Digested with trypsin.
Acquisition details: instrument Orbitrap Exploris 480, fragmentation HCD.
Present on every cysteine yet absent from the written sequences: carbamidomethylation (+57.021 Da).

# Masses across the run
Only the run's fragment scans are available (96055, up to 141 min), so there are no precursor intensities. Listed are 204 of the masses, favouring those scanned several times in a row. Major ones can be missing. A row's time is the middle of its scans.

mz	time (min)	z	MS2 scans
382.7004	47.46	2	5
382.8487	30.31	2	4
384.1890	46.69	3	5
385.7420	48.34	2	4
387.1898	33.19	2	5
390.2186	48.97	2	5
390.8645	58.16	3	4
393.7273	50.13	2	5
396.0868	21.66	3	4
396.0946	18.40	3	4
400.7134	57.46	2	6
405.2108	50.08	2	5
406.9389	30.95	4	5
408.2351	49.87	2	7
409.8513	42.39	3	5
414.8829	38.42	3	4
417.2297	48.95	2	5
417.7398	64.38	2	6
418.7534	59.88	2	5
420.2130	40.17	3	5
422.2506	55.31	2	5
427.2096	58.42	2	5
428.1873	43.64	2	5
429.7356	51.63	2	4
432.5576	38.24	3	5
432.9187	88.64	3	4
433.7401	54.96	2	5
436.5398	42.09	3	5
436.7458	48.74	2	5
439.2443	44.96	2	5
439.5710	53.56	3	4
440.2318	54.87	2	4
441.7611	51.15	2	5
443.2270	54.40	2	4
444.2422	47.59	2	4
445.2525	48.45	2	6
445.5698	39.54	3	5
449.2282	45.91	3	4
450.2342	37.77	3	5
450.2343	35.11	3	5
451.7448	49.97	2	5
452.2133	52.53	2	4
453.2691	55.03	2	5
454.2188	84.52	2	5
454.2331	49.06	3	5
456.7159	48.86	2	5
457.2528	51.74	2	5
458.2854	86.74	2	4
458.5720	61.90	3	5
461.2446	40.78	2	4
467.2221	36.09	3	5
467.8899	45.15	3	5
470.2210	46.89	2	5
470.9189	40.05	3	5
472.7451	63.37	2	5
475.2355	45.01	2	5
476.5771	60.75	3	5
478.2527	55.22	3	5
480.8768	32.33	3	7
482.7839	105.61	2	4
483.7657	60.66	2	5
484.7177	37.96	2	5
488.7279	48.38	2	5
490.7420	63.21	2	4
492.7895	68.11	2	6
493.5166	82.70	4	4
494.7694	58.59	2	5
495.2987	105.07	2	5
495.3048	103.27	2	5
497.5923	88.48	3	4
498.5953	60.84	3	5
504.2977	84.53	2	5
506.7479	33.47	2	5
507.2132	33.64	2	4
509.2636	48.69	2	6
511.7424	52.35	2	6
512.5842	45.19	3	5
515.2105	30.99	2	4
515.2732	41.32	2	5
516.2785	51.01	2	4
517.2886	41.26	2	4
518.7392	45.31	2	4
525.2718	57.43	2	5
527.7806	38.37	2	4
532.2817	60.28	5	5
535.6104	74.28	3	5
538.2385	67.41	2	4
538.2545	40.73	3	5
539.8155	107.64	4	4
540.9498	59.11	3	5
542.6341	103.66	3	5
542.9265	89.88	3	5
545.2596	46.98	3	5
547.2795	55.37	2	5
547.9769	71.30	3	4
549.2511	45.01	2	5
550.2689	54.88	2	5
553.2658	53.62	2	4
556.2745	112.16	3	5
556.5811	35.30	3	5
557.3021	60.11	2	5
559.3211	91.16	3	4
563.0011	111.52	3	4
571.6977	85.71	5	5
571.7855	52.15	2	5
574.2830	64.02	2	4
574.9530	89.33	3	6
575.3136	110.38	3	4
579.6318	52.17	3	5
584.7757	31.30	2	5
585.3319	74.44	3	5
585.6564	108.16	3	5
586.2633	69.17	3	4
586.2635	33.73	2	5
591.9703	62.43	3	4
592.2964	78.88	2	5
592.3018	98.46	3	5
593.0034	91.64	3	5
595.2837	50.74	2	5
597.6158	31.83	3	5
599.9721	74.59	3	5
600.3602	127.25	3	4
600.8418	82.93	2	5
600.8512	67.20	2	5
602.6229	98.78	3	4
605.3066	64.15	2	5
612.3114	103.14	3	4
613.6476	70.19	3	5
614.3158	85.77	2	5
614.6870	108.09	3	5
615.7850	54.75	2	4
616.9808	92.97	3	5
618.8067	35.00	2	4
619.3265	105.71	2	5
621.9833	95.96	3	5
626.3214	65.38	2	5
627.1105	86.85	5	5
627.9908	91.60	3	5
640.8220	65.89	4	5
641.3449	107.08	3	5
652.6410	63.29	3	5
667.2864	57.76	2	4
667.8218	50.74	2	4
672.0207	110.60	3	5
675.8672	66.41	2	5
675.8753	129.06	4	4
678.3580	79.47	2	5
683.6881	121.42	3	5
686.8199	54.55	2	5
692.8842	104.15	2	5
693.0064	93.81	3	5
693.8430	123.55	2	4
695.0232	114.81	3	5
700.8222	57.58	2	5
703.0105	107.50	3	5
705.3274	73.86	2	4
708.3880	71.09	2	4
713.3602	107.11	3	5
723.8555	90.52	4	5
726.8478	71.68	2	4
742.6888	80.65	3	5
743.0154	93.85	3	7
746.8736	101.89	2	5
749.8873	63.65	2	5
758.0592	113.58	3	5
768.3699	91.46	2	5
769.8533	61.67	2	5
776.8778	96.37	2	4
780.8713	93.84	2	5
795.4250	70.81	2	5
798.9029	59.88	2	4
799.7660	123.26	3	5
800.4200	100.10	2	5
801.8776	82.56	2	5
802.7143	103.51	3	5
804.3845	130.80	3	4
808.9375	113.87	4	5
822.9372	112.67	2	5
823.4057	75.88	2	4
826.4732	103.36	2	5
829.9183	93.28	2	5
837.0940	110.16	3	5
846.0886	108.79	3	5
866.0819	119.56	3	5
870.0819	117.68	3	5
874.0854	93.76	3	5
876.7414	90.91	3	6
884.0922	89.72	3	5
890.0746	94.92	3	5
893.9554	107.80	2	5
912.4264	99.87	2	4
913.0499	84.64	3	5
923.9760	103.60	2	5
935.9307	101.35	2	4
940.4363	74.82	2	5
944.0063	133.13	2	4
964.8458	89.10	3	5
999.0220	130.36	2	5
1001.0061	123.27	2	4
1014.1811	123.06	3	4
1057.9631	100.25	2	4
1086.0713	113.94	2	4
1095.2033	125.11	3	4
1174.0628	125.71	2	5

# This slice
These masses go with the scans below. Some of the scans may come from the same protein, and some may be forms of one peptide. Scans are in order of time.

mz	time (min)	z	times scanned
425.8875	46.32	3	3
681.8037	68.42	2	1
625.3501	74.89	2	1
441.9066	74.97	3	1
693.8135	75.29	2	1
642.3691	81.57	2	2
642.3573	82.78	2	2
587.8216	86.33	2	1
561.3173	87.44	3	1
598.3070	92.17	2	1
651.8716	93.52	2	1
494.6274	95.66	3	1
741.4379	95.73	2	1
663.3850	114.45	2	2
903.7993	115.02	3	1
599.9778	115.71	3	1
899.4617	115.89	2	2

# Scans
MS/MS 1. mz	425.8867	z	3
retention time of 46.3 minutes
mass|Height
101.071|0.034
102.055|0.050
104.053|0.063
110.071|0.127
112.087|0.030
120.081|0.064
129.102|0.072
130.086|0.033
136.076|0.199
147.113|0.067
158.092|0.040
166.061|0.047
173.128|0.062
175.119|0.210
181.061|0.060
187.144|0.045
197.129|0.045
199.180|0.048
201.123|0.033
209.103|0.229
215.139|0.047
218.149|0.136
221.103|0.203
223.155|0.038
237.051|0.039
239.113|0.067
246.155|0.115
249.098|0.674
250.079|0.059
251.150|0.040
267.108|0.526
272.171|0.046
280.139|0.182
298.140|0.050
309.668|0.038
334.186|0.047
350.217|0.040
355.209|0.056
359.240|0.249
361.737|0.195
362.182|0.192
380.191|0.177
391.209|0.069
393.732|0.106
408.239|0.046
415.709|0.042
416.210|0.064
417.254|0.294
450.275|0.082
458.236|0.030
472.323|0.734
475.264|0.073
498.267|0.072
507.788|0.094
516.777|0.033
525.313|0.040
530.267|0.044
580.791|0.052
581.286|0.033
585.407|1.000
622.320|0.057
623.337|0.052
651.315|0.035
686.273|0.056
Peak assignments: nothing assigned
Plausible peptides: no reliable match

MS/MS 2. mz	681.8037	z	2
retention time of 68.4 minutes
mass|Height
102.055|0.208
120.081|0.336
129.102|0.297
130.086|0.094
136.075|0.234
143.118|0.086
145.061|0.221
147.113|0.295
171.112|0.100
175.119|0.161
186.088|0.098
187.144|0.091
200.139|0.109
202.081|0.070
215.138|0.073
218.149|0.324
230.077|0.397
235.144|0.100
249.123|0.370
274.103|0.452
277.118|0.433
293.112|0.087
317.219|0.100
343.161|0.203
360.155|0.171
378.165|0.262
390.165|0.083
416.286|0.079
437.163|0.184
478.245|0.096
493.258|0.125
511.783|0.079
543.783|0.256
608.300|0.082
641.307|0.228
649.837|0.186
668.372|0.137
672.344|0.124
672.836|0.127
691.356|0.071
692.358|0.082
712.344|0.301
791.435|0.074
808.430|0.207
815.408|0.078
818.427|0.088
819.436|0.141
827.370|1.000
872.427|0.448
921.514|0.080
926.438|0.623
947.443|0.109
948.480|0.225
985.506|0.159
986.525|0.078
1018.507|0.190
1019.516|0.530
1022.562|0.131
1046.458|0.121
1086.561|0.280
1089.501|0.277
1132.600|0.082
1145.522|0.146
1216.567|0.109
Peak assignments: 175.119 y1, 478.245 y4, 641.307 y5, 712.344 y6, 827.370 y7, 926.438 y8, 1089.501 y9, 145.061 b2, 274.103 b3, 437.163 b4, 378.165 internal YVD, 102.055 immonium E, 136.075 immonium Y
Plausible peptides:
1. SGEYVDAYTMAR, probability 99%
Source protein: Acetyltransferase (RL3292, Q1ME48, Rhizobium johnstonii)

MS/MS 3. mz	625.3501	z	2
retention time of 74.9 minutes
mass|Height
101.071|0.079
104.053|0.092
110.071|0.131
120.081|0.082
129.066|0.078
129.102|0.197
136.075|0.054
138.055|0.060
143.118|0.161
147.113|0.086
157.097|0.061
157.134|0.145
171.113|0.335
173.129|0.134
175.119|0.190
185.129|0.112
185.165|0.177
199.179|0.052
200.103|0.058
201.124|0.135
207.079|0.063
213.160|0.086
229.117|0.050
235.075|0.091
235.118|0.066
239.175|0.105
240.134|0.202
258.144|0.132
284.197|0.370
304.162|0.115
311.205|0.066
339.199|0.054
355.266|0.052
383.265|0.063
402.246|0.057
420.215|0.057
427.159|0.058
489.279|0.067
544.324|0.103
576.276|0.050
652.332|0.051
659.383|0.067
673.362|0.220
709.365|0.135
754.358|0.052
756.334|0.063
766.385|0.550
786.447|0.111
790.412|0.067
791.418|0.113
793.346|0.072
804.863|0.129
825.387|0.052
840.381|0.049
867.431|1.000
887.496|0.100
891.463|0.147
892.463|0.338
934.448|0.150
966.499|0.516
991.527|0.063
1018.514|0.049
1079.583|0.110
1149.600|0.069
Peak assignments: 175.119 y1, 402.246 y4, 489.279 y5, 709.365 y7, 766.385 y8, 867.431 y9, 966.499 y10, 1079.583 y11, 171.113 b2, 284.197 b3, 383.265 b4, 143.118 a2, 157.134 internal AI-CO, 173.129 internal VT-CO, 185.129 internal AI, 185.165 internal IV-CO, 201.124 internal VT, 213.160 internal IV, 240.134 internal VTG-H2O, 258.144 internal VTG, 136.075 immonium Y
Plausible peptides:
1. VAIVTGGYSGLGR, probability 99%
Source protein: Probable oxidoreductase (RL1385, Q1MJH8, Rhizobium johnstonii)

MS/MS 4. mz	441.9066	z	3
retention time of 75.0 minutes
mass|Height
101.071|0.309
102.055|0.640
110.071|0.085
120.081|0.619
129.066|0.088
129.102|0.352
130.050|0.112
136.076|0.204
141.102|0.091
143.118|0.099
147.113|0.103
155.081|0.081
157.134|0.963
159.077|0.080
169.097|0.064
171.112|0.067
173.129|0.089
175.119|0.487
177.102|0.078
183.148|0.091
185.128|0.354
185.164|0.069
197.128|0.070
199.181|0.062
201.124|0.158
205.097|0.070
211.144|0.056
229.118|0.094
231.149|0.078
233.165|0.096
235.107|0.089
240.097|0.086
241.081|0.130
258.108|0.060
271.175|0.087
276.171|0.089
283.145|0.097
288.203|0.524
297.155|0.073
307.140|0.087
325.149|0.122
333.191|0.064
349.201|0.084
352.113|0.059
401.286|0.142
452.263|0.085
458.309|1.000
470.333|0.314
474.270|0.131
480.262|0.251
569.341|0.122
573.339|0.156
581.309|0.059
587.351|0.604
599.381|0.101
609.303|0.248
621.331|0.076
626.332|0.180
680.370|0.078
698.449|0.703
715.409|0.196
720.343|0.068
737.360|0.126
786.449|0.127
Peak assignments: 175.119 y1, 288.203 y2, 401.286 y3, 458.309 y4, 587.351 y5, 715.409 y6, 276.171 b2, 333.191 b3, 480.262 b4, 609.303 b5, 737.360 b6, 271.175 y2-NH3, 569.341 y5-H2O, 349.201 y6-H2O^2, 452.263 a4, 581.309 a5, 101.071 immonium Q, 102.055 immonium E, 120.081 immonium F
Plausible peptides:
1. KFGFEQEGLLR, probability 99%
Source protein: Acetyltransferase (RL3292, Q1ME48, Rhizobium johnstonii)

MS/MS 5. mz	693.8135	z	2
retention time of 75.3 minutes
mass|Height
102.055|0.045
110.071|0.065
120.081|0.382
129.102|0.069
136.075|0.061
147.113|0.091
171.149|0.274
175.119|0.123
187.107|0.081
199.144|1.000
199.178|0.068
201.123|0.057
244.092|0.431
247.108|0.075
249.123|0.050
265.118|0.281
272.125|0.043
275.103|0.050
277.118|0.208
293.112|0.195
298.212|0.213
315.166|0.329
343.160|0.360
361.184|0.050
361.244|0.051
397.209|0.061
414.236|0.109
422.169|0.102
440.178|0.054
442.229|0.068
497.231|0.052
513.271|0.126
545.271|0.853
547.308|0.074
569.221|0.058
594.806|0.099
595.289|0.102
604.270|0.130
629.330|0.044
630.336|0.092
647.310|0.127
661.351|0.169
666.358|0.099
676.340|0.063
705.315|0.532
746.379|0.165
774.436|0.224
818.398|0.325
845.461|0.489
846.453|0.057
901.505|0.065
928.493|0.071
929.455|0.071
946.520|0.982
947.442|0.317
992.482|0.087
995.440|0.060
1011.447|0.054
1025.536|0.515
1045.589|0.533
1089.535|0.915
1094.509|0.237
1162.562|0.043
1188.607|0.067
Peak assignments: 175.119 y1, 361.184 y3, 604.270 y5, 705.315 y6, 818.398 y7, 947.442 y8, 1094.509 y9, 293.112 b2, 440.178 b3, 569.221 b4, 275.103 b2-H2O, 422.169 b3-H2O, 102.055 a1, 265.118 a2, 120.081 immonium F, 136.075 immonium Y
Plausible peptides:
1. EYFEITNEADR, probability 99%
Source protein: LemA like outer membrane protein (RL0944, Q1MKR3, Rhizobium johnstonii)

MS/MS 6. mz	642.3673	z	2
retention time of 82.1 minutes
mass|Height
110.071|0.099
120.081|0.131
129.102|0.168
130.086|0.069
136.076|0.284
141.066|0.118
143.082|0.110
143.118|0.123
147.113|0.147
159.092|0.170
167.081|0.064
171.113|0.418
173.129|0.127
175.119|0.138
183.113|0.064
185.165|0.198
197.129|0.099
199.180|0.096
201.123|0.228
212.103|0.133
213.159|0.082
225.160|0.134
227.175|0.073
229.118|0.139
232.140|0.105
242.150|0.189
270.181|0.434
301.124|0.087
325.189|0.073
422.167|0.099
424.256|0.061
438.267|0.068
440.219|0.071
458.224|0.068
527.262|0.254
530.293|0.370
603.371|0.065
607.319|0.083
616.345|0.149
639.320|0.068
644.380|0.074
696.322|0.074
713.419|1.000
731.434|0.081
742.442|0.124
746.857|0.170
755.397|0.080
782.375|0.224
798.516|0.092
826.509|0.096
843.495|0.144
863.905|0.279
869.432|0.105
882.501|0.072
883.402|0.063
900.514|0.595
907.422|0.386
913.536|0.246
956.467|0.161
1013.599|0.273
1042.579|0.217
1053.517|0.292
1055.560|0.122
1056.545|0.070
Peak assignments: 147.113 y1, 713.419 y7, 826.509 y8, 913.536 y9, 1042.579 y10, 143.082 b2, 242.150 b3, 458.224 b5, 129.102 y1-H2O, 130.086 y1-NH3
Plausible peptides:
1. AAVESIPGLAVEK, probability 99%
Source protein: Probable oxidoreductase (RL1385, Q1MJH8, Rhizobium johnstonii)
Another precursor seems to contribute: VAVIGTVLPSQAK (2+), giving 171.113 b2, 270.181 b3, 530.293 y5, 742.442 y7, 843.495 y8, 900.514 y9, 1013.599 y10

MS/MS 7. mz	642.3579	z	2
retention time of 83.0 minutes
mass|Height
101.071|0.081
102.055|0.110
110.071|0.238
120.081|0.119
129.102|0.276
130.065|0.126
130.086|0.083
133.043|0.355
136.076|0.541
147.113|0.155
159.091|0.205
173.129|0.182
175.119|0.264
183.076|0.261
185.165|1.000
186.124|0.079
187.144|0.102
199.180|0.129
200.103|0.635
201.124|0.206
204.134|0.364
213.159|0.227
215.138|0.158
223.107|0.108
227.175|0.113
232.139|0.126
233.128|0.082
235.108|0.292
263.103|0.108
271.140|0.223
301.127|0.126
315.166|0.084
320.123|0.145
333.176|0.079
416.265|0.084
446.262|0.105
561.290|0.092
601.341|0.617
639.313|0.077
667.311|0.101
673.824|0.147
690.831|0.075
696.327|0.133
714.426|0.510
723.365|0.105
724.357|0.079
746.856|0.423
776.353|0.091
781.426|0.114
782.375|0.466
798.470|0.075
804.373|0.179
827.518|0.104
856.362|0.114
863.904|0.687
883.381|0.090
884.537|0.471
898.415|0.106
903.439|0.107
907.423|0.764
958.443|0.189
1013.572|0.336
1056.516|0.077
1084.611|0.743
Peak assignments: 175.119 y1, 232.139 y2, 416.265 y4, 601.341 y6, 714.426 y7, 827.518 y8, 884.537 y9, 1013.572 y10, 1084.611 y11, 200.103 b2, 271.140 b3, 183.076 b2-NH3, 723.365 b8-NH3, 101.071 immonium Q, 102.055 immonium E
Plausible peptides:
1. AQAEGLLGQALGR, probability 99%
Source protein: LemA like outer membrane protein (RL0944, Q1MKR3, Rhizobium johnstonii)
Another precursor seems to contribute: DFGYVTAGDVVHGQYGSR (3+), giving 263.103 b2, 320.123 b3, 667.311 y6, 804.373 y7, 903.439 y8

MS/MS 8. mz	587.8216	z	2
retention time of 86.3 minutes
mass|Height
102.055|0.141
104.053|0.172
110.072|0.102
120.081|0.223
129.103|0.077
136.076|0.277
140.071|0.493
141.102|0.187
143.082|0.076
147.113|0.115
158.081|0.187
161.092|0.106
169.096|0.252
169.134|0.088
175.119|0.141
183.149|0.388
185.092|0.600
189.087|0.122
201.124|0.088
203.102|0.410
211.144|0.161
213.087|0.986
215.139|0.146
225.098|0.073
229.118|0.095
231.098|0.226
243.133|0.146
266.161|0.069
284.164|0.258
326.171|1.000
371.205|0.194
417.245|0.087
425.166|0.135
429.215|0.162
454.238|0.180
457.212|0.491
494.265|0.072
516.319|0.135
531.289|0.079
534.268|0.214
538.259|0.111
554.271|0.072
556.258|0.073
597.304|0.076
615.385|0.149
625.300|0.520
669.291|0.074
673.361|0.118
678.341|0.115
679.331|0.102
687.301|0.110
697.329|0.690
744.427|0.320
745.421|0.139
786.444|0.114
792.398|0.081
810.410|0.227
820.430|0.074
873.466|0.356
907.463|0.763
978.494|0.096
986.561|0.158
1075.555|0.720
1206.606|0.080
Peak assignments: 175.119 y1, 417.245 y3, 516.319 y4, 615.385 y5, 744.427 y6, 873.466 y7, 986.561 y8, 189.087 b2, 284.164 b3-H2O, 161.092 a2, 102.055 immonium E
Plausible peptides:
1. STLEEVVELR, probability 90%
Source protein: LemA like outer membrane protein (RL0944, Q1MKR3, Rhizobium johnstonii)
Another precursor seems to contribute: ETPDLMPAPIYYSHK (3+), giving 147.113 y1, 231.098 b2, 371.205 y3, 534.268 y4, 687.301 b6, 697.329 y5, 907.463 y7, 1075.555 y9, 1206.606 y10

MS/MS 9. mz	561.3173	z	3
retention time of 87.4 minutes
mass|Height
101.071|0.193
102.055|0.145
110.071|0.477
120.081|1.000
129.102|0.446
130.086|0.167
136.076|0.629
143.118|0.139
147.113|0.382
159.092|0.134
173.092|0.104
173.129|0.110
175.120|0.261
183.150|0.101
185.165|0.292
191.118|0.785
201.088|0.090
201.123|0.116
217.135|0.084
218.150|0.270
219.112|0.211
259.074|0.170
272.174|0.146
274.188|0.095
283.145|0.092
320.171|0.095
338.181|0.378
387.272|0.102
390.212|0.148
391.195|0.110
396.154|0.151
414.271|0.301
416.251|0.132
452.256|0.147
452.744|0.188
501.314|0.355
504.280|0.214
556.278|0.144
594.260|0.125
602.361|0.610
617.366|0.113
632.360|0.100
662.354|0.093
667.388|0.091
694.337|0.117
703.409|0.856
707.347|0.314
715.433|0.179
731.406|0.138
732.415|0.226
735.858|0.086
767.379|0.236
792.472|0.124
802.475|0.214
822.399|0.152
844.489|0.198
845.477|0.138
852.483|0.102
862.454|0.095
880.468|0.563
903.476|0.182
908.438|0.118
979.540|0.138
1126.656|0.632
Peak assignments: 175.120 y1, 274.188 y2, 387.272 y3, 501.314 y4, 602.361 y5, 703.409 y6, 802.475 y7, 1126.656 y11, 632.360 y12^2, 732.415 y14^2, 219.112 b2, 767.379 b8, 880.468 b9, 979.540 b10, 862.454 b9-H2O, 191.118 a2, 173.129 internal SL-CO, 201.123 internal SL, 320.171 internal SLH-H2O, 338.181 internal SLH, 110.071 immonium H, 120.081 immonium F
Plausible peptides:
1. AFSLHPGGIVTTNLVR, probability 99%
Source protein: Probable oxidoreductase (RL1385, Q1MJH8, Rhizobium johnstonii)

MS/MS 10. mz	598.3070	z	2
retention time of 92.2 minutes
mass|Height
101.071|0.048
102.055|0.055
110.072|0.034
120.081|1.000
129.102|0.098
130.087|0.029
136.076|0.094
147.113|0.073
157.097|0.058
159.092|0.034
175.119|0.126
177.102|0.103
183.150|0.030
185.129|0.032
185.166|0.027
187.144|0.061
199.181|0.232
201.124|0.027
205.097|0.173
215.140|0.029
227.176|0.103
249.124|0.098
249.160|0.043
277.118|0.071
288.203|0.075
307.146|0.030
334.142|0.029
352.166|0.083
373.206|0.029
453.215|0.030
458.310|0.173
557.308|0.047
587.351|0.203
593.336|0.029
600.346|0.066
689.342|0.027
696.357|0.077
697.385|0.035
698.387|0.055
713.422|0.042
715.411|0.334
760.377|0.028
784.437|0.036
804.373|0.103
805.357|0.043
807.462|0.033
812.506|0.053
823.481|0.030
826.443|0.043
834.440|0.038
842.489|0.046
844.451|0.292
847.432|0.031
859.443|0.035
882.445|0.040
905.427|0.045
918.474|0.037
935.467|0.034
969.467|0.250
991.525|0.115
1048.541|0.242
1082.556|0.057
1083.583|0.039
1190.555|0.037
Compared with scan 4, the neutral mass is about 128.10 Da lighter. Recurring here: that scan's y1, y2, y4, y5 and y6. Shifted by that mass: scan 4's b3 to 205.097 (b2 here), b4 to 352.166 (b3 here).
Peak assignments: 175.119 y1, 288.203 y2, 458.310 y4, 587.351 y5, 715.411 y6, 844.451 y7, 991.525 y8, 1048.541 y9, 205.097 b2, 352.166 b3, 698.387 y6-NH3, 826.443 y7-H2O, 177.102 a2, 199.181 internal LL-CO, 227.176 internal LL, 249.124 internal FE-CO, 277.118 internal FE, 334.142 internal GFE, 101.071 immonium Q, 102.055 immonium E, 120.081 immonium F
Plausible peptides:
1. FGFEQEGLLR, probability 99%
Source protein: Acetyltransferase (RL3292, Q1ME48, Rhizobium johnstonii)

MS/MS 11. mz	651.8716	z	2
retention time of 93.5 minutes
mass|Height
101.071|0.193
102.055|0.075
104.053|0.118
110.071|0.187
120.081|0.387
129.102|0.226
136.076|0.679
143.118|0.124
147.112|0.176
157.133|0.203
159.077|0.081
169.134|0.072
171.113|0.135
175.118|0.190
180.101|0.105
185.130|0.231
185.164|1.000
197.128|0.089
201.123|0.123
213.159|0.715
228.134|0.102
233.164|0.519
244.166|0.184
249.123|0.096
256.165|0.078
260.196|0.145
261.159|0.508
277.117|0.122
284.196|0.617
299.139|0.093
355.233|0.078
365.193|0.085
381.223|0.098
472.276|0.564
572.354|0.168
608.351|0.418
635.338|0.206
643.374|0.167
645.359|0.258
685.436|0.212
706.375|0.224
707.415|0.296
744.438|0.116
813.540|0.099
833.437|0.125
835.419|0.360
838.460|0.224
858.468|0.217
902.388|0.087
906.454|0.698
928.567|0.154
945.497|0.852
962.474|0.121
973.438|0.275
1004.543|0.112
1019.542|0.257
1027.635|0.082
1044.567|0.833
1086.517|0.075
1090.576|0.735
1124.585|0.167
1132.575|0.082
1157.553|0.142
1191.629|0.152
Peak assignments: 147.112 y1, 260.196 y2, 472.276 y4, 635.338 y5, 706.375 y6, 835.419 y7, 906.454 y8, 1019.542 y9, 1090.576 y10, 213.159 b2, 284.196 b3, 129.102 y1-H2O, 185.164 a2, 256.165 internal ALA, 102.055 immonium E, 136.076 immonium Y
Plausible peptides:
1. VIALAEAYPDLK, probability 99%
Source protein: LemA like outer membrane protein (RL0944, Q1MKR3, Rhizobium johnstonii)
Another precursor seems to contribute: IFVSNVEEVIR (2+), giving 175.118 y1, 261.159 b2, 645.359 y5, 858.468 y7, 945.497 y8, 1044.567 y9, 1191.629 y10

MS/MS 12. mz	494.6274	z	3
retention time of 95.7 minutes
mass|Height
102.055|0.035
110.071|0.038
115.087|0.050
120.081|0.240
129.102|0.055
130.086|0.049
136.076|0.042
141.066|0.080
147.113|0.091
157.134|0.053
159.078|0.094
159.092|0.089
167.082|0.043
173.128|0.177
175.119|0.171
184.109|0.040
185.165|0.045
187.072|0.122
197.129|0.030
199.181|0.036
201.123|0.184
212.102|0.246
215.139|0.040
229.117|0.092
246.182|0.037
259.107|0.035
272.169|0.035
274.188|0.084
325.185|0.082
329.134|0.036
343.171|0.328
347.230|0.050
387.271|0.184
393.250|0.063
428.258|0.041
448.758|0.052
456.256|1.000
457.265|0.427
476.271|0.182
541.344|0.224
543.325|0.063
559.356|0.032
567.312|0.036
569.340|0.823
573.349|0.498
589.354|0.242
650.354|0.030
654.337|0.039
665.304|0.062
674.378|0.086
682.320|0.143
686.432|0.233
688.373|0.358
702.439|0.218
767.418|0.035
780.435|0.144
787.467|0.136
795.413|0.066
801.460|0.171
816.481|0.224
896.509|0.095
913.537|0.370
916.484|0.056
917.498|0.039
Peak assignments: 147.113 y1, 246.182 y2, 347.230 y3, 476.271 y4, 589.354 y5, 702.439 y6, 816.481 y7, 913.537 y8, 343.171 b3, 456.256 b4, 569.340 b5, 780.435 b7, 129.102 y1-H2O, 130.086 y1-NH3, 896.509 y8-NH3, 448.758 y8-NH3^2, 325.185 b6-NH3^2, 428.258 a4, 541.344 a5, 173.128 internal TV-CO, 184.109 internal PN-CO, 201.123 internal TV, 212.102 internal PN, 229.117 internal DL, 457.265 internal LIET, 567.312 internal PNLIE, 102.055 immonium E
Plausible peptides:
1. RADLIPNLIETVK, probability 99%
Source protein: LemA like outer membrane protein (RL0944, Q1MKR3, Rhizobium johnstonii)
Another precursor seems to contribute: ADIDWLVR (2+), giving 175.119 y1, 187.072 b2, 274.188 y2, 387.271 y3, 573.349 y4, 688.373 y5, 801.460 y6, 916.484 y7

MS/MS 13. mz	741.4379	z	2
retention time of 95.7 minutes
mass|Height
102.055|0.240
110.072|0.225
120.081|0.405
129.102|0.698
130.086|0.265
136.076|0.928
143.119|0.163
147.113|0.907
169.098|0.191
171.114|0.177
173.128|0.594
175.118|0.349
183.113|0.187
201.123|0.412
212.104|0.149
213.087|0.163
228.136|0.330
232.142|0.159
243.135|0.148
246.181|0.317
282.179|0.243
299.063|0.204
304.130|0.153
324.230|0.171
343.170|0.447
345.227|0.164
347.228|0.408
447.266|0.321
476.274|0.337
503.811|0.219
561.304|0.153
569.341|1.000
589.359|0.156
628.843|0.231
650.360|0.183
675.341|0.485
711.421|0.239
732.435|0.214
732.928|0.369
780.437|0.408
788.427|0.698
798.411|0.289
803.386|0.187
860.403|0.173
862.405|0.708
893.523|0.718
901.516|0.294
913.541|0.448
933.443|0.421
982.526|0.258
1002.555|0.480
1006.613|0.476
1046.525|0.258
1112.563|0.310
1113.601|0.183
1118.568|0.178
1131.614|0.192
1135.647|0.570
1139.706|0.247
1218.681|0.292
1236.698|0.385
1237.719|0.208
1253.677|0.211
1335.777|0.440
Same neutral mass as scan 12, in a different charge state and at about the same time. Recurring here: that scan's b5, b7, y1, y2, y3, y4, y5 and y8.
Peak assignments: 147.113 y1, 246.181 y2, 347.228 y3, 476.274 y4, 589.359 y5, 913.541 y8, 1139.706 y10, 343.170 b3, 569.341 b5, 780.437 b7, 893.523 b8, 447.266 b8^2, 1006.613 b9, 503.811 b9^2, 1135.647 b10, 1236.698 b11, 1335.777 b12, 129.102 y1-H2O, 130.086 y1-NH3, 1237.719 y11-NH3, 1218.681 b11-H2O, 732.435 p-H2O^2, 732.928 p-NH3^2, 173.128 internal TV-CO, 183.113 internal TV-H2O, 201.123 internal TV, 212.104 internal PN, 228.136 internal NL, 243.135 internal IE, 324.230 internal LIP, 102.055 immonium E
Plausible peptides:
1. RADLIPNLIETVK, probability 99%
Source protein: LemA like outer membrane protein (RL0944, Q1MKR3, Rhizobium johnstonii)

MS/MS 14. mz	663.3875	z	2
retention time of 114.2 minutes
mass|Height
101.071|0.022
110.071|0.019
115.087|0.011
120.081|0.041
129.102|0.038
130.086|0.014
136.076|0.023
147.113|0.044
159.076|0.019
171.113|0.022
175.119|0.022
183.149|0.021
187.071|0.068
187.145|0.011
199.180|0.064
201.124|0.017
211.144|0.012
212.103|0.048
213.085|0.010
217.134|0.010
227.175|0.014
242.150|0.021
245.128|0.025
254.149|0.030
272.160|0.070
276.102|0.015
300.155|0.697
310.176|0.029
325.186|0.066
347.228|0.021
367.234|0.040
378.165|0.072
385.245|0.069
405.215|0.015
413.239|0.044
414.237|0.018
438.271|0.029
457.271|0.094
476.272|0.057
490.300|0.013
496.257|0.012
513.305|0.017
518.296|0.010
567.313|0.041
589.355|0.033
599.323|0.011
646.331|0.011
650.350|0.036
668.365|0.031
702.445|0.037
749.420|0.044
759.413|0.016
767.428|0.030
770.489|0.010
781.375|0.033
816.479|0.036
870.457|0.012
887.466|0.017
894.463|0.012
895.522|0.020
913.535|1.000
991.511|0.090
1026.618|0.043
Relative to scan 12, the neutral mass is about 156.10 Da lighter. Recurring here: that scan's y1, y3, y4, y5, y6, y7 and y8. Shifted by that mass: that scan's b3 to 187.071 (b2 here), b4 to 300.155 (b3 here), b5 to 413.239 (b4 here).
Peak assignments: 147.113 y1, 347.228 y3, 476.272 y4, 589.355 y5, 702.445 y6, 816.479 y7, 913.535 y8, 457.271 y8^2, 1026.618 y9, 187.071 b2, 300.155 b3, 413.239 b4, 129.102 y1-H2O, 130.086 y1-NH3, 895.522 y8-H2O, 159.076 a2, 272.160 a3, 385.245 a4, 183.149 internal IP-CO, 199.180 internal LI-CO, 201.124 internal TV, 211.144 internal IP, 212.103 internal PN, 227.175 internal LI, 325.186 internal IPN, 438.271 internal LIPN, 567.313 internal PNLIE, 668.365 internal PNLIET
Plausible peptides:
1. ADLIPNLIETVK, probability 99%
Source protein: LemA like outer membrane protein (RL0944, Q1MKR3, Rhizobium johnstonii)
Another precursor seems to contribute: LGATAVVM(+15.99)QLPIGAETEFK (3+), giving 171.113 b2, 242.150 b3, 414.237 b5, 513.305 b6, 781.375 y7, 887.466 b9, 991.511 y9

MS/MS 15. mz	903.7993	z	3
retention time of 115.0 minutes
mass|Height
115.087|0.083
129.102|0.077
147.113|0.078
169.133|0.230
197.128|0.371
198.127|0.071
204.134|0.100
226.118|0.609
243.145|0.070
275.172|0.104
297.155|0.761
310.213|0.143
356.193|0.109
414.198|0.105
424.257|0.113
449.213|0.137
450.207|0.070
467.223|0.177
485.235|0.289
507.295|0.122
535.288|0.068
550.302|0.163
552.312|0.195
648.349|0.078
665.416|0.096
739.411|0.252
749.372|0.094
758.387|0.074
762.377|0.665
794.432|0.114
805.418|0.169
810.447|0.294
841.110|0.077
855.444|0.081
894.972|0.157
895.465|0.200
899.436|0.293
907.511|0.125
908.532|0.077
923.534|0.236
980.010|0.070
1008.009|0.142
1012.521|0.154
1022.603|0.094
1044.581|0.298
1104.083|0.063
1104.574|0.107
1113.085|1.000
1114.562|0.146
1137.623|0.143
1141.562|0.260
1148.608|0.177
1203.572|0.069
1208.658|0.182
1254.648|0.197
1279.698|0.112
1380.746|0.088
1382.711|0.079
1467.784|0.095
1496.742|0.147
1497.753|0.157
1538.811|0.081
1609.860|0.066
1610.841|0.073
Peak assignments: 147.113 y1, 204.134 y2, 739.411 y7, 810.447 y8, 923.534 y9, 1022.603 y10, 1137.623 y11, 1208.658 y12, 1279.698 y13, 1380.746 y14, 1467.784 y15, 1538.811 y16, 1609.860 y17, 1008.009 y22^2, 1113.085 y24^2, 1148.608 y25^2, 841.110 y27^3, 414.198 b4, 485.235 b5, 129.102 y1-H2O, 1104.083 y24-H2O^2, 1104.574 y24-NH3^2, 467.223 b5-H2O, 297.155 internal PQA, 507.295 internal PQAPI
Plausible peptides:
1. STPQAPIGSGFGAASTAADVIAGHDLLGK, probability 99%
Source protein: Probable oxidoreductase (RL1385, Q1MJH8, Rhizobium johnstonii)

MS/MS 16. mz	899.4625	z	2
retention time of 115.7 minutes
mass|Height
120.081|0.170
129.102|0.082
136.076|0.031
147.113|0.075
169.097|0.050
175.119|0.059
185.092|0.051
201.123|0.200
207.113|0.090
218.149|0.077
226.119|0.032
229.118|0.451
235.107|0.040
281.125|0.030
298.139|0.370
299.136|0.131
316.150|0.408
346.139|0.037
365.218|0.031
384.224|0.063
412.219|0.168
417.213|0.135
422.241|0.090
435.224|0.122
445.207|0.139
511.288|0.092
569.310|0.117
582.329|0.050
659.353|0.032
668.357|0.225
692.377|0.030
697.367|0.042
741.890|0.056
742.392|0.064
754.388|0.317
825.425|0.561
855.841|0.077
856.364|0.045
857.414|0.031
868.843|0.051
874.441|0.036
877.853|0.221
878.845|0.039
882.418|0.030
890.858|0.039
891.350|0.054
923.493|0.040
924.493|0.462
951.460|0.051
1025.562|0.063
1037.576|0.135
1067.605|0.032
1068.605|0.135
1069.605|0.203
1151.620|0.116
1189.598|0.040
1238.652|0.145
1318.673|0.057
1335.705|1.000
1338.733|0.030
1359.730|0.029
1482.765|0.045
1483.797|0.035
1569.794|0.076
Peak assignments: 147.113 y1, 218.149 y2, 365.218 y3, 422.241 y4, 569.310 y5, 697.367 y6, 754.388 y7, 825.425 y8, 924.493 y9, 1037.576 y10, 1151.620 y11, 1238.652 y12, 1335.705 y13, 668.357 y13^2, 1482.765 y14, 741.890 y14^2, 1569.794 y15, 229.118 b2, 316.150 b3, 129.102 y1-H2O, 1318.673 y13-NH3, 659.353 y13-H2O^2, 298.139 b3-H2O, 445.207 b4-H2O, 201.123 a2, 185.092 internal PS, 207.113 internal SF-CO, 235.107 internal SF, 281.125 internal PSN-H2O, 299.136 internal PSN, 412.219 internal PSNL, 511.288 internal PSNLV, 120.081 immonium F, 742.392 y14^2 iso1
Plausible peptides:
1. VESFPSNLVAGQFGFAK, probability 99%
Source protein: LemA like outer membrane protein (RL0944, Q1MKR3, Rhizobium johnstonii)

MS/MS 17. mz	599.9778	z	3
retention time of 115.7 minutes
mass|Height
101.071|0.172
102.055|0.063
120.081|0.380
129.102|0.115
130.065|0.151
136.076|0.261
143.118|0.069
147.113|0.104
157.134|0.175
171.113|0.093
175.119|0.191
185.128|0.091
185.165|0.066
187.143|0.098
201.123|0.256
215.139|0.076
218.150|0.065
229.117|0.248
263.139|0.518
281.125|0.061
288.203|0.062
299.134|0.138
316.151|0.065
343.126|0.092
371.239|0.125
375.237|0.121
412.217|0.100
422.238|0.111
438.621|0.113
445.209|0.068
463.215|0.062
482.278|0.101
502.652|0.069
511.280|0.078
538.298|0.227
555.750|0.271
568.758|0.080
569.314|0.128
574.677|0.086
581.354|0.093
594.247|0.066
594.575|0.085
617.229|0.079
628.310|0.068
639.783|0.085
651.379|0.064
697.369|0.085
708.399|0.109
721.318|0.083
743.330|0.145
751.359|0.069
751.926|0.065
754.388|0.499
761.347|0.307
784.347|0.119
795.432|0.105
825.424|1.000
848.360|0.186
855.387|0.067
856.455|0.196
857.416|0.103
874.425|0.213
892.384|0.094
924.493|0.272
The same neutral mass as scan 16, at another charge and at about the same time. The peaks in common include that scan's y1, y2, y4, y5, y6, y7, y8 and y9.
Peak assignments: 147.113 y1, 218.150 y2, 422.238 y4, 569.314 y5, 697.369 y6, 754.388 y7, 825.424 y8, 924.493 y9, 229.117 b2, 316.151 b3, 463.215 b4, 761.347 b7, 874.425 b8, 129.102 y1-H2O, 445.209 b4-H2O, 743.330 b7-H2O, 857.416 b8-NH3, 201.123 a2, 143.118 internal VA-CO, 171.113 internal VA, 281.125 internal PSN-H2O, 299.134 internal PSN, 412.217 internal PSNL, 101.071 immonium Q, 102.055 immonium E, 120.081 immonium F
Plausible peptides:
1. VESFPSNLVAGQFGFAK, probability 99%
Source protein: LemA like outer membrane protein (RL0944, Q1MKR3, Rhizobium johnstonii)

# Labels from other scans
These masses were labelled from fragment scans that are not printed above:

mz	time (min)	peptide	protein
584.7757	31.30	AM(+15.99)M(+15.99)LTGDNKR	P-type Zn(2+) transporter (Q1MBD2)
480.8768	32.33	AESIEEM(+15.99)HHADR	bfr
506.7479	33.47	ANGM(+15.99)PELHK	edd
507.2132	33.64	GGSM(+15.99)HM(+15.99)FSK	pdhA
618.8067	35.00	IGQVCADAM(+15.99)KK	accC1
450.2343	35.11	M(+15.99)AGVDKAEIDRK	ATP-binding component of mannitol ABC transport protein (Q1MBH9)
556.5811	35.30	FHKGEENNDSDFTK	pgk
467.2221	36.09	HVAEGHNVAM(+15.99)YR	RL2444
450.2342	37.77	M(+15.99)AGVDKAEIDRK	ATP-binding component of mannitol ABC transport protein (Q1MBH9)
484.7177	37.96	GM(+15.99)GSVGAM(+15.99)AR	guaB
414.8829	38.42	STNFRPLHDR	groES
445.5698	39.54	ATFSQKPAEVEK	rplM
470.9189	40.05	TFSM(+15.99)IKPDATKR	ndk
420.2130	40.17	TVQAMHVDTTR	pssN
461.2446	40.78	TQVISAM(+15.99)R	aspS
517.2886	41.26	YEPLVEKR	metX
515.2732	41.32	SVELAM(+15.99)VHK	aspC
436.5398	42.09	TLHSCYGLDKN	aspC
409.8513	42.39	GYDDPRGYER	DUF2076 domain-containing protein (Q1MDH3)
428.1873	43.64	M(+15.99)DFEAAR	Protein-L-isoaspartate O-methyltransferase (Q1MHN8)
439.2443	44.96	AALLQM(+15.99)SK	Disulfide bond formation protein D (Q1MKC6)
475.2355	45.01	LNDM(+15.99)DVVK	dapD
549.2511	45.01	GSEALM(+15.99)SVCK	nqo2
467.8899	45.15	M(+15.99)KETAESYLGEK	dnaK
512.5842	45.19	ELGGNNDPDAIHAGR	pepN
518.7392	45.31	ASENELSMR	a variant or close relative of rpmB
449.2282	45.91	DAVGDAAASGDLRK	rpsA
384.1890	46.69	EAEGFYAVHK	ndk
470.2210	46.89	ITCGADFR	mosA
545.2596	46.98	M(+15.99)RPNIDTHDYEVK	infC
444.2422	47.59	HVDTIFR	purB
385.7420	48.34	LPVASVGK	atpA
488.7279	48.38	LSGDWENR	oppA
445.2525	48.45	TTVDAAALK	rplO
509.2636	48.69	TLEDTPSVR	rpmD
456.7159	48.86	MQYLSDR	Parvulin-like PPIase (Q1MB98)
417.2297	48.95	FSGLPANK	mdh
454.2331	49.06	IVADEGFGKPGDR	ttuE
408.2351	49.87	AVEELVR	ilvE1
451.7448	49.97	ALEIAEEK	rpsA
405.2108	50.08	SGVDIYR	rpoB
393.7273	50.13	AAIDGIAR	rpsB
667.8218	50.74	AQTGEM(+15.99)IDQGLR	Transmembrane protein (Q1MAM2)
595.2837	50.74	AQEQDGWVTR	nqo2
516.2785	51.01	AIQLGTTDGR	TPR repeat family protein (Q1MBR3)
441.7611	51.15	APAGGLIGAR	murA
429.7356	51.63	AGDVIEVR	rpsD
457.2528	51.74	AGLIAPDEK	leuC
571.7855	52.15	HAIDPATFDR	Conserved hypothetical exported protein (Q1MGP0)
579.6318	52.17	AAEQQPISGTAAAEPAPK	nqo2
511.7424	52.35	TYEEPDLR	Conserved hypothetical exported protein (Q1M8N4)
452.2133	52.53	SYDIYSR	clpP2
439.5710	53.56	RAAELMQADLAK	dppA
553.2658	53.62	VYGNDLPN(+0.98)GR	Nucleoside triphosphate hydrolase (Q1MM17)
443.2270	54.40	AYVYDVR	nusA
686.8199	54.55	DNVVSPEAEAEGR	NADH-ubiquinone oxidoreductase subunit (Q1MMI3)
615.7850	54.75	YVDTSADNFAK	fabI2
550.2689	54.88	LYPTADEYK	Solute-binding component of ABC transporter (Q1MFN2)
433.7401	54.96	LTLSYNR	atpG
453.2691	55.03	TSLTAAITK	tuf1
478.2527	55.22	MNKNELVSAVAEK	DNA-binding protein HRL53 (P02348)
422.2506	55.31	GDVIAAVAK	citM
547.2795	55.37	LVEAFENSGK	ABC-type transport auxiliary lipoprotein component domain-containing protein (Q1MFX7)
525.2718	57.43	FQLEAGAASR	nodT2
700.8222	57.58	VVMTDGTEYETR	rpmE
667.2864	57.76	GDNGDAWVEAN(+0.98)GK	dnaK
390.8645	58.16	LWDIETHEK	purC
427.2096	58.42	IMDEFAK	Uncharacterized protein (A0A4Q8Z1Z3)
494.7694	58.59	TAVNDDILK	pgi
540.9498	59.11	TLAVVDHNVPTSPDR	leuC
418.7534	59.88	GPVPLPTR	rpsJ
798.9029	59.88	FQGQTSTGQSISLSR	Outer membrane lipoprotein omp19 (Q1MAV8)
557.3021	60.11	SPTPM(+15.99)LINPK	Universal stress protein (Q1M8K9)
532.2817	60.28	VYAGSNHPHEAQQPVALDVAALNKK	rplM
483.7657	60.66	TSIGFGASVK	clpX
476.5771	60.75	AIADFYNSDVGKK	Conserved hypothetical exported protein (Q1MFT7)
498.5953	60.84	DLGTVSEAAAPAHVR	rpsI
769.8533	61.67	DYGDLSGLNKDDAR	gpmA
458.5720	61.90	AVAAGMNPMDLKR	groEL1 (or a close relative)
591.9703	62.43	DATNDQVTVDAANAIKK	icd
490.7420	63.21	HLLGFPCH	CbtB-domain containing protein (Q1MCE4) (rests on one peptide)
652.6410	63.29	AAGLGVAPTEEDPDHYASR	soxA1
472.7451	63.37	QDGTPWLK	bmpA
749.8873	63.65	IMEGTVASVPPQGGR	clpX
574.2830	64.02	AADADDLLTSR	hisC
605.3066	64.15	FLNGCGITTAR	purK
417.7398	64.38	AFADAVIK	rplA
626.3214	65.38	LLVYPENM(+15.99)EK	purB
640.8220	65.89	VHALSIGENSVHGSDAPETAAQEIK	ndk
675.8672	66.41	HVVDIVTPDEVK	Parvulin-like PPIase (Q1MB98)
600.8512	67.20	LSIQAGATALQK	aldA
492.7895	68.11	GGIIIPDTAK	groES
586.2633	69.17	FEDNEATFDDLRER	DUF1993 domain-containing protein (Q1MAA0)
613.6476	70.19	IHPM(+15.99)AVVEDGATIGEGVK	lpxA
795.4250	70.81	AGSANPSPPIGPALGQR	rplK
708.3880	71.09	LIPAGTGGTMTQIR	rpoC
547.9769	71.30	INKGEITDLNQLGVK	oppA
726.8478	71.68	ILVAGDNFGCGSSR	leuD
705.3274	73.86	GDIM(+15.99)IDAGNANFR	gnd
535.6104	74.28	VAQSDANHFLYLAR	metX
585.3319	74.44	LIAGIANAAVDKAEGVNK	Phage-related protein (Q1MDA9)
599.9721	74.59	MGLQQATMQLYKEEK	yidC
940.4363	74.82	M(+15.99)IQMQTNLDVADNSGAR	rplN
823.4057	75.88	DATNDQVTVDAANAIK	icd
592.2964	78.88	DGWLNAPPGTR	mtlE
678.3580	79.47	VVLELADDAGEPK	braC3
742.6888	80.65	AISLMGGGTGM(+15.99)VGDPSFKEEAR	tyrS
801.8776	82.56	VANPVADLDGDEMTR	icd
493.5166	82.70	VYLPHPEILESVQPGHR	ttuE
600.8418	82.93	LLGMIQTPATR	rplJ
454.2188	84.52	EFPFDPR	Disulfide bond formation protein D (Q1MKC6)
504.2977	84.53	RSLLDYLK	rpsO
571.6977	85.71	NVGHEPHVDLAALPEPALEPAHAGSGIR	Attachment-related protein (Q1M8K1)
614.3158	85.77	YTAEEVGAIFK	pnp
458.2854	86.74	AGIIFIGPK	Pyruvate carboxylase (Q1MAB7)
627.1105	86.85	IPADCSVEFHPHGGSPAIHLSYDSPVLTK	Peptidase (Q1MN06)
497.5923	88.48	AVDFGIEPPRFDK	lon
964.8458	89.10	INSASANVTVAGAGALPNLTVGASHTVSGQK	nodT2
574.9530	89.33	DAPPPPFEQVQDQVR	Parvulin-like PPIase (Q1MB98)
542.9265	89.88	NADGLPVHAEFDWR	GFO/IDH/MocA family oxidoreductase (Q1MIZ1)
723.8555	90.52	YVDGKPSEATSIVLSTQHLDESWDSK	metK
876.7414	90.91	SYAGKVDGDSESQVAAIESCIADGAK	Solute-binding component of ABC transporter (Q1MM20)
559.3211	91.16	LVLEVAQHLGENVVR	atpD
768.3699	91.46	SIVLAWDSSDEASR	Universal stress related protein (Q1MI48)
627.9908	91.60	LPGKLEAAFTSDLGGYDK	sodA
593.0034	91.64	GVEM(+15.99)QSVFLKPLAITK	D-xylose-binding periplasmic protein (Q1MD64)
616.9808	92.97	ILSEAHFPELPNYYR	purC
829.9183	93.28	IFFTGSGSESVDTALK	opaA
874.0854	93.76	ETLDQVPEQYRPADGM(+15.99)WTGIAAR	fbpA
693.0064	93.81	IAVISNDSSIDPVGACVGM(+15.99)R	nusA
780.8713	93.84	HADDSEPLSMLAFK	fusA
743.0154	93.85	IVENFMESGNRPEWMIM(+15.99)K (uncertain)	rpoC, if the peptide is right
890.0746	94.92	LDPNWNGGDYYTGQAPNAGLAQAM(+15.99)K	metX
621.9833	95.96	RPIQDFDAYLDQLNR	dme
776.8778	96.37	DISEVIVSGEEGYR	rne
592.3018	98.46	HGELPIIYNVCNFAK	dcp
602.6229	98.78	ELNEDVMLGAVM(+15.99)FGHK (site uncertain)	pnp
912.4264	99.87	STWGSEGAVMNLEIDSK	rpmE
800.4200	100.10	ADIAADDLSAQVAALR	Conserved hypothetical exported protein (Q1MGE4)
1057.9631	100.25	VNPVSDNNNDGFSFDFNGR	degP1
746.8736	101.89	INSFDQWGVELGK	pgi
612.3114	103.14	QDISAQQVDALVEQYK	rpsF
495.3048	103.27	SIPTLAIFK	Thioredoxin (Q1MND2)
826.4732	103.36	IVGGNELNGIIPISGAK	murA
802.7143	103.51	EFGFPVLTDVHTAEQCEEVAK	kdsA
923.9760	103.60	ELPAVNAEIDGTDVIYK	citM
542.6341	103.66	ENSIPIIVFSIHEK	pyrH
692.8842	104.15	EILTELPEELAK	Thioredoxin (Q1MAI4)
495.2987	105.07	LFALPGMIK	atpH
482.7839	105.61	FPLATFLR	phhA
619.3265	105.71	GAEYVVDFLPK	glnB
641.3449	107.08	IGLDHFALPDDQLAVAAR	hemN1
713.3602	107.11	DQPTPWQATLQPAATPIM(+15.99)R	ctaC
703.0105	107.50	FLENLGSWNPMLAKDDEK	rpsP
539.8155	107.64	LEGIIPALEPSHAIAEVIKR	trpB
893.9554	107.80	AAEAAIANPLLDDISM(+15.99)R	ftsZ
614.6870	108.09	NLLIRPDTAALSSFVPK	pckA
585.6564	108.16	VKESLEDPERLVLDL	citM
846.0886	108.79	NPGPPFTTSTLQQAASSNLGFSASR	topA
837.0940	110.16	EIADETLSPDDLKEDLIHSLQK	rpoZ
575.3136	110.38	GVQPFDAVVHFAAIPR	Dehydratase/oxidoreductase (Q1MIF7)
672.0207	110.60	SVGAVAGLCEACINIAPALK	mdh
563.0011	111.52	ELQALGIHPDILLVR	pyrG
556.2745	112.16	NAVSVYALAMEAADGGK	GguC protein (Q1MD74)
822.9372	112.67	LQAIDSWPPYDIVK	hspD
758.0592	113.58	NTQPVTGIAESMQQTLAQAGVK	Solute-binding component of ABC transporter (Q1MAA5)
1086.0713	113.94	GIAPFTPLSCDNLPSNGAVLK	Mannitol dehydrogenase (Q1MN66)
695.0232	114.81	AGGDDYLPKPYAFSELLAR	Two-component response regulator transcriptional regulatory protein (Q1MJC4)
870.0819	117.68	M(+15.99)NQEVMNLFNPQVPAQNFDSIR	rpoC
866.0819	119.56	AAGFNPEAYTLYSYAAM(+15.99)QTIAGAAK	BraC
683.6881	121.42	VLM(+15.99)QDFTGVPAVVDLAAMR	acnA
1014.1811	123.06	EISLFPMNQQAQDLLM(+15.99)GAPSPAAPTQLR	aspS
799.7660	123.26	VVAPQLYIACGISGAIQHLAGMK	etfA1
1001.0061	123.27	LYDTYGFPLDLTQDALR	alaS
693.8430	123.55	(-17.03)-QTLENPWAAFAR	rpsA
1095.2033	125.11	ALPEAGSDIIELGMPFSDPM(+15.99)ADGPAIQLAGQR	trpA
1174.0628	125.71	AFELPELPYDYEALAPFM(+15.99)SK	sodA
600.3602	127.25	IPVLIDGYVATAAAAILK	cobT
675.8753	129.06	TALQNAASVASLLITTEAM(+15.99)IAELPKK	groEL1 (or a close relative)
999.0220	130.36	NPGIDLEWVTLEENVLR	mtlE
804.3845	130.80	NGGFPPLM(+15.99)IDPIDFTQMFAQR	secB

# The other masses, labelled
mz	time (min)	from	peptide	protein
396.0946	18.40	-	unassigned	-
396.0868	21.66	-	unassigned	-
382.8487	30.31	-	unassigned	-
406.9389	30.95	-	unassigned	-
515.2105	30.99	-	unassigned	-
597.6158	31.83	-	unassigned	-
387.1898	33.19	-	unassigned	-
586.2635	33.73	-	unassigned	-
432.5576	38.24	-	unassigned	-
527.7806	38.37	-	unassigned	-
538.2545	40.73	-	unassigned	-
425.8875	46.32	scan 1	unassigned	-
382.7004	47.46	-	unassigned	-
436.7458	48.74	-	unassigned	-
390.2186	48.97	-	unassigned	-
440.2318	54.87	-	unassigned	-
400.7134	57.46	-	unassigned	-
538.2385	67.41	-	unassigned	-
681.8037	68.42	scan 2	SGEYVDAYTMAR	Acetyltransferase (Q1ME48)
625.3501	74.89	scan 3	VAIVTGGYSGLGR	Probable oxidoreductase (Q1MJH8)
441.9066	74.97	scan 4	KFGFEQEGLLR	Acetyltransferase (Q1ME48)
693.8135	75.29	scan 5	EYFEITNEADR	LemA like outer membrane protein (Q1MKR3)
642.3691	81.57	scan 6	AAVESIPGLAVEK	Probable oxidoreductase (Q1MJH8)
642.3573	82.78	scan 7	AQAEGLLGQALGR	LemA like outer membrane protein (Q1MKR3)
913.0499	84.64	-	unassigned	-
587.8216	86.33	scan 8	STLEEVVELR	LemA like outer membrane protein (Q1MKR3)
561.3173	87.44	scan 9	AFSLHPGGIVTTNLVR	Probable oxidoreductase (Q1MJH8)
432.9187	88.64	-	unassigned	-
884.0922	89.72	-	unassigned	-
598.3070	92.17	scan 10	FGFEQEGLLR	Acetyltransferase (Q1ME48)
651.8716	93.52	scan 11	VIALAEAYPDLK	LemA like outer membrane protein (Q1MKR3)
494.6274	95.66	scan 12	RADLIPNLIETVK	LemA like outer membrane protein (Q1MKR3)
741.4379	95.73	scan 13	RADLIPNLIETVK	LemA like outer membrane protein (Q1MKR3)
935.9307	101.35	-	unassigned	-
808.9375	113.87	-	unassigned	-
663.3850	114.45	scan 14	ADLIPNLIETVK	LemA like outer membrane protein (Q1MKR3)
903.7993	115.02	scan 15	STPQAPIGSGFGAASTAADVIAGHDLLGK	Probable oxidoreductase (Q1MJH8)
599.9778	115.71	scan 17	VESFPSNLVAGQFGFAK	LemA like outer membrane protein (Q1MKR3)
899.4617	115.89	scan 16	VESFPSNLVAGQFGFAK	LemA like outer membrane protein (Q1MKR3)
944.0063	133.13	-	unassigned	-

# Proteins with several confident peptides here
- Scans 2, 4 and 10: 3 peptides of Acetyltransferase (RL3292, Q1ME48, Rhizobium johnstonii). These scans cover residues 148-158 and 164-175 of its 178 residues.
- Scans 3, 6, 9 and 15: 4 peptides of Probable oxidoreductase (RL1385, Q1MJH8, Rhizobium johnstonii). These scans cover residues 2-43, 68-80 and 210-225 of its 324 residues.
- Scans 5, 7, 8, 11, 12, 13, 14, 16 and 17: 7 peptides of LemA like outer membrane protein (RL0944, Q1MKR3, Rhizobium johnstonii). These scans cover residues 43-55, 63-72, 87-111, 148-164 and 166-176 of its 183 residues.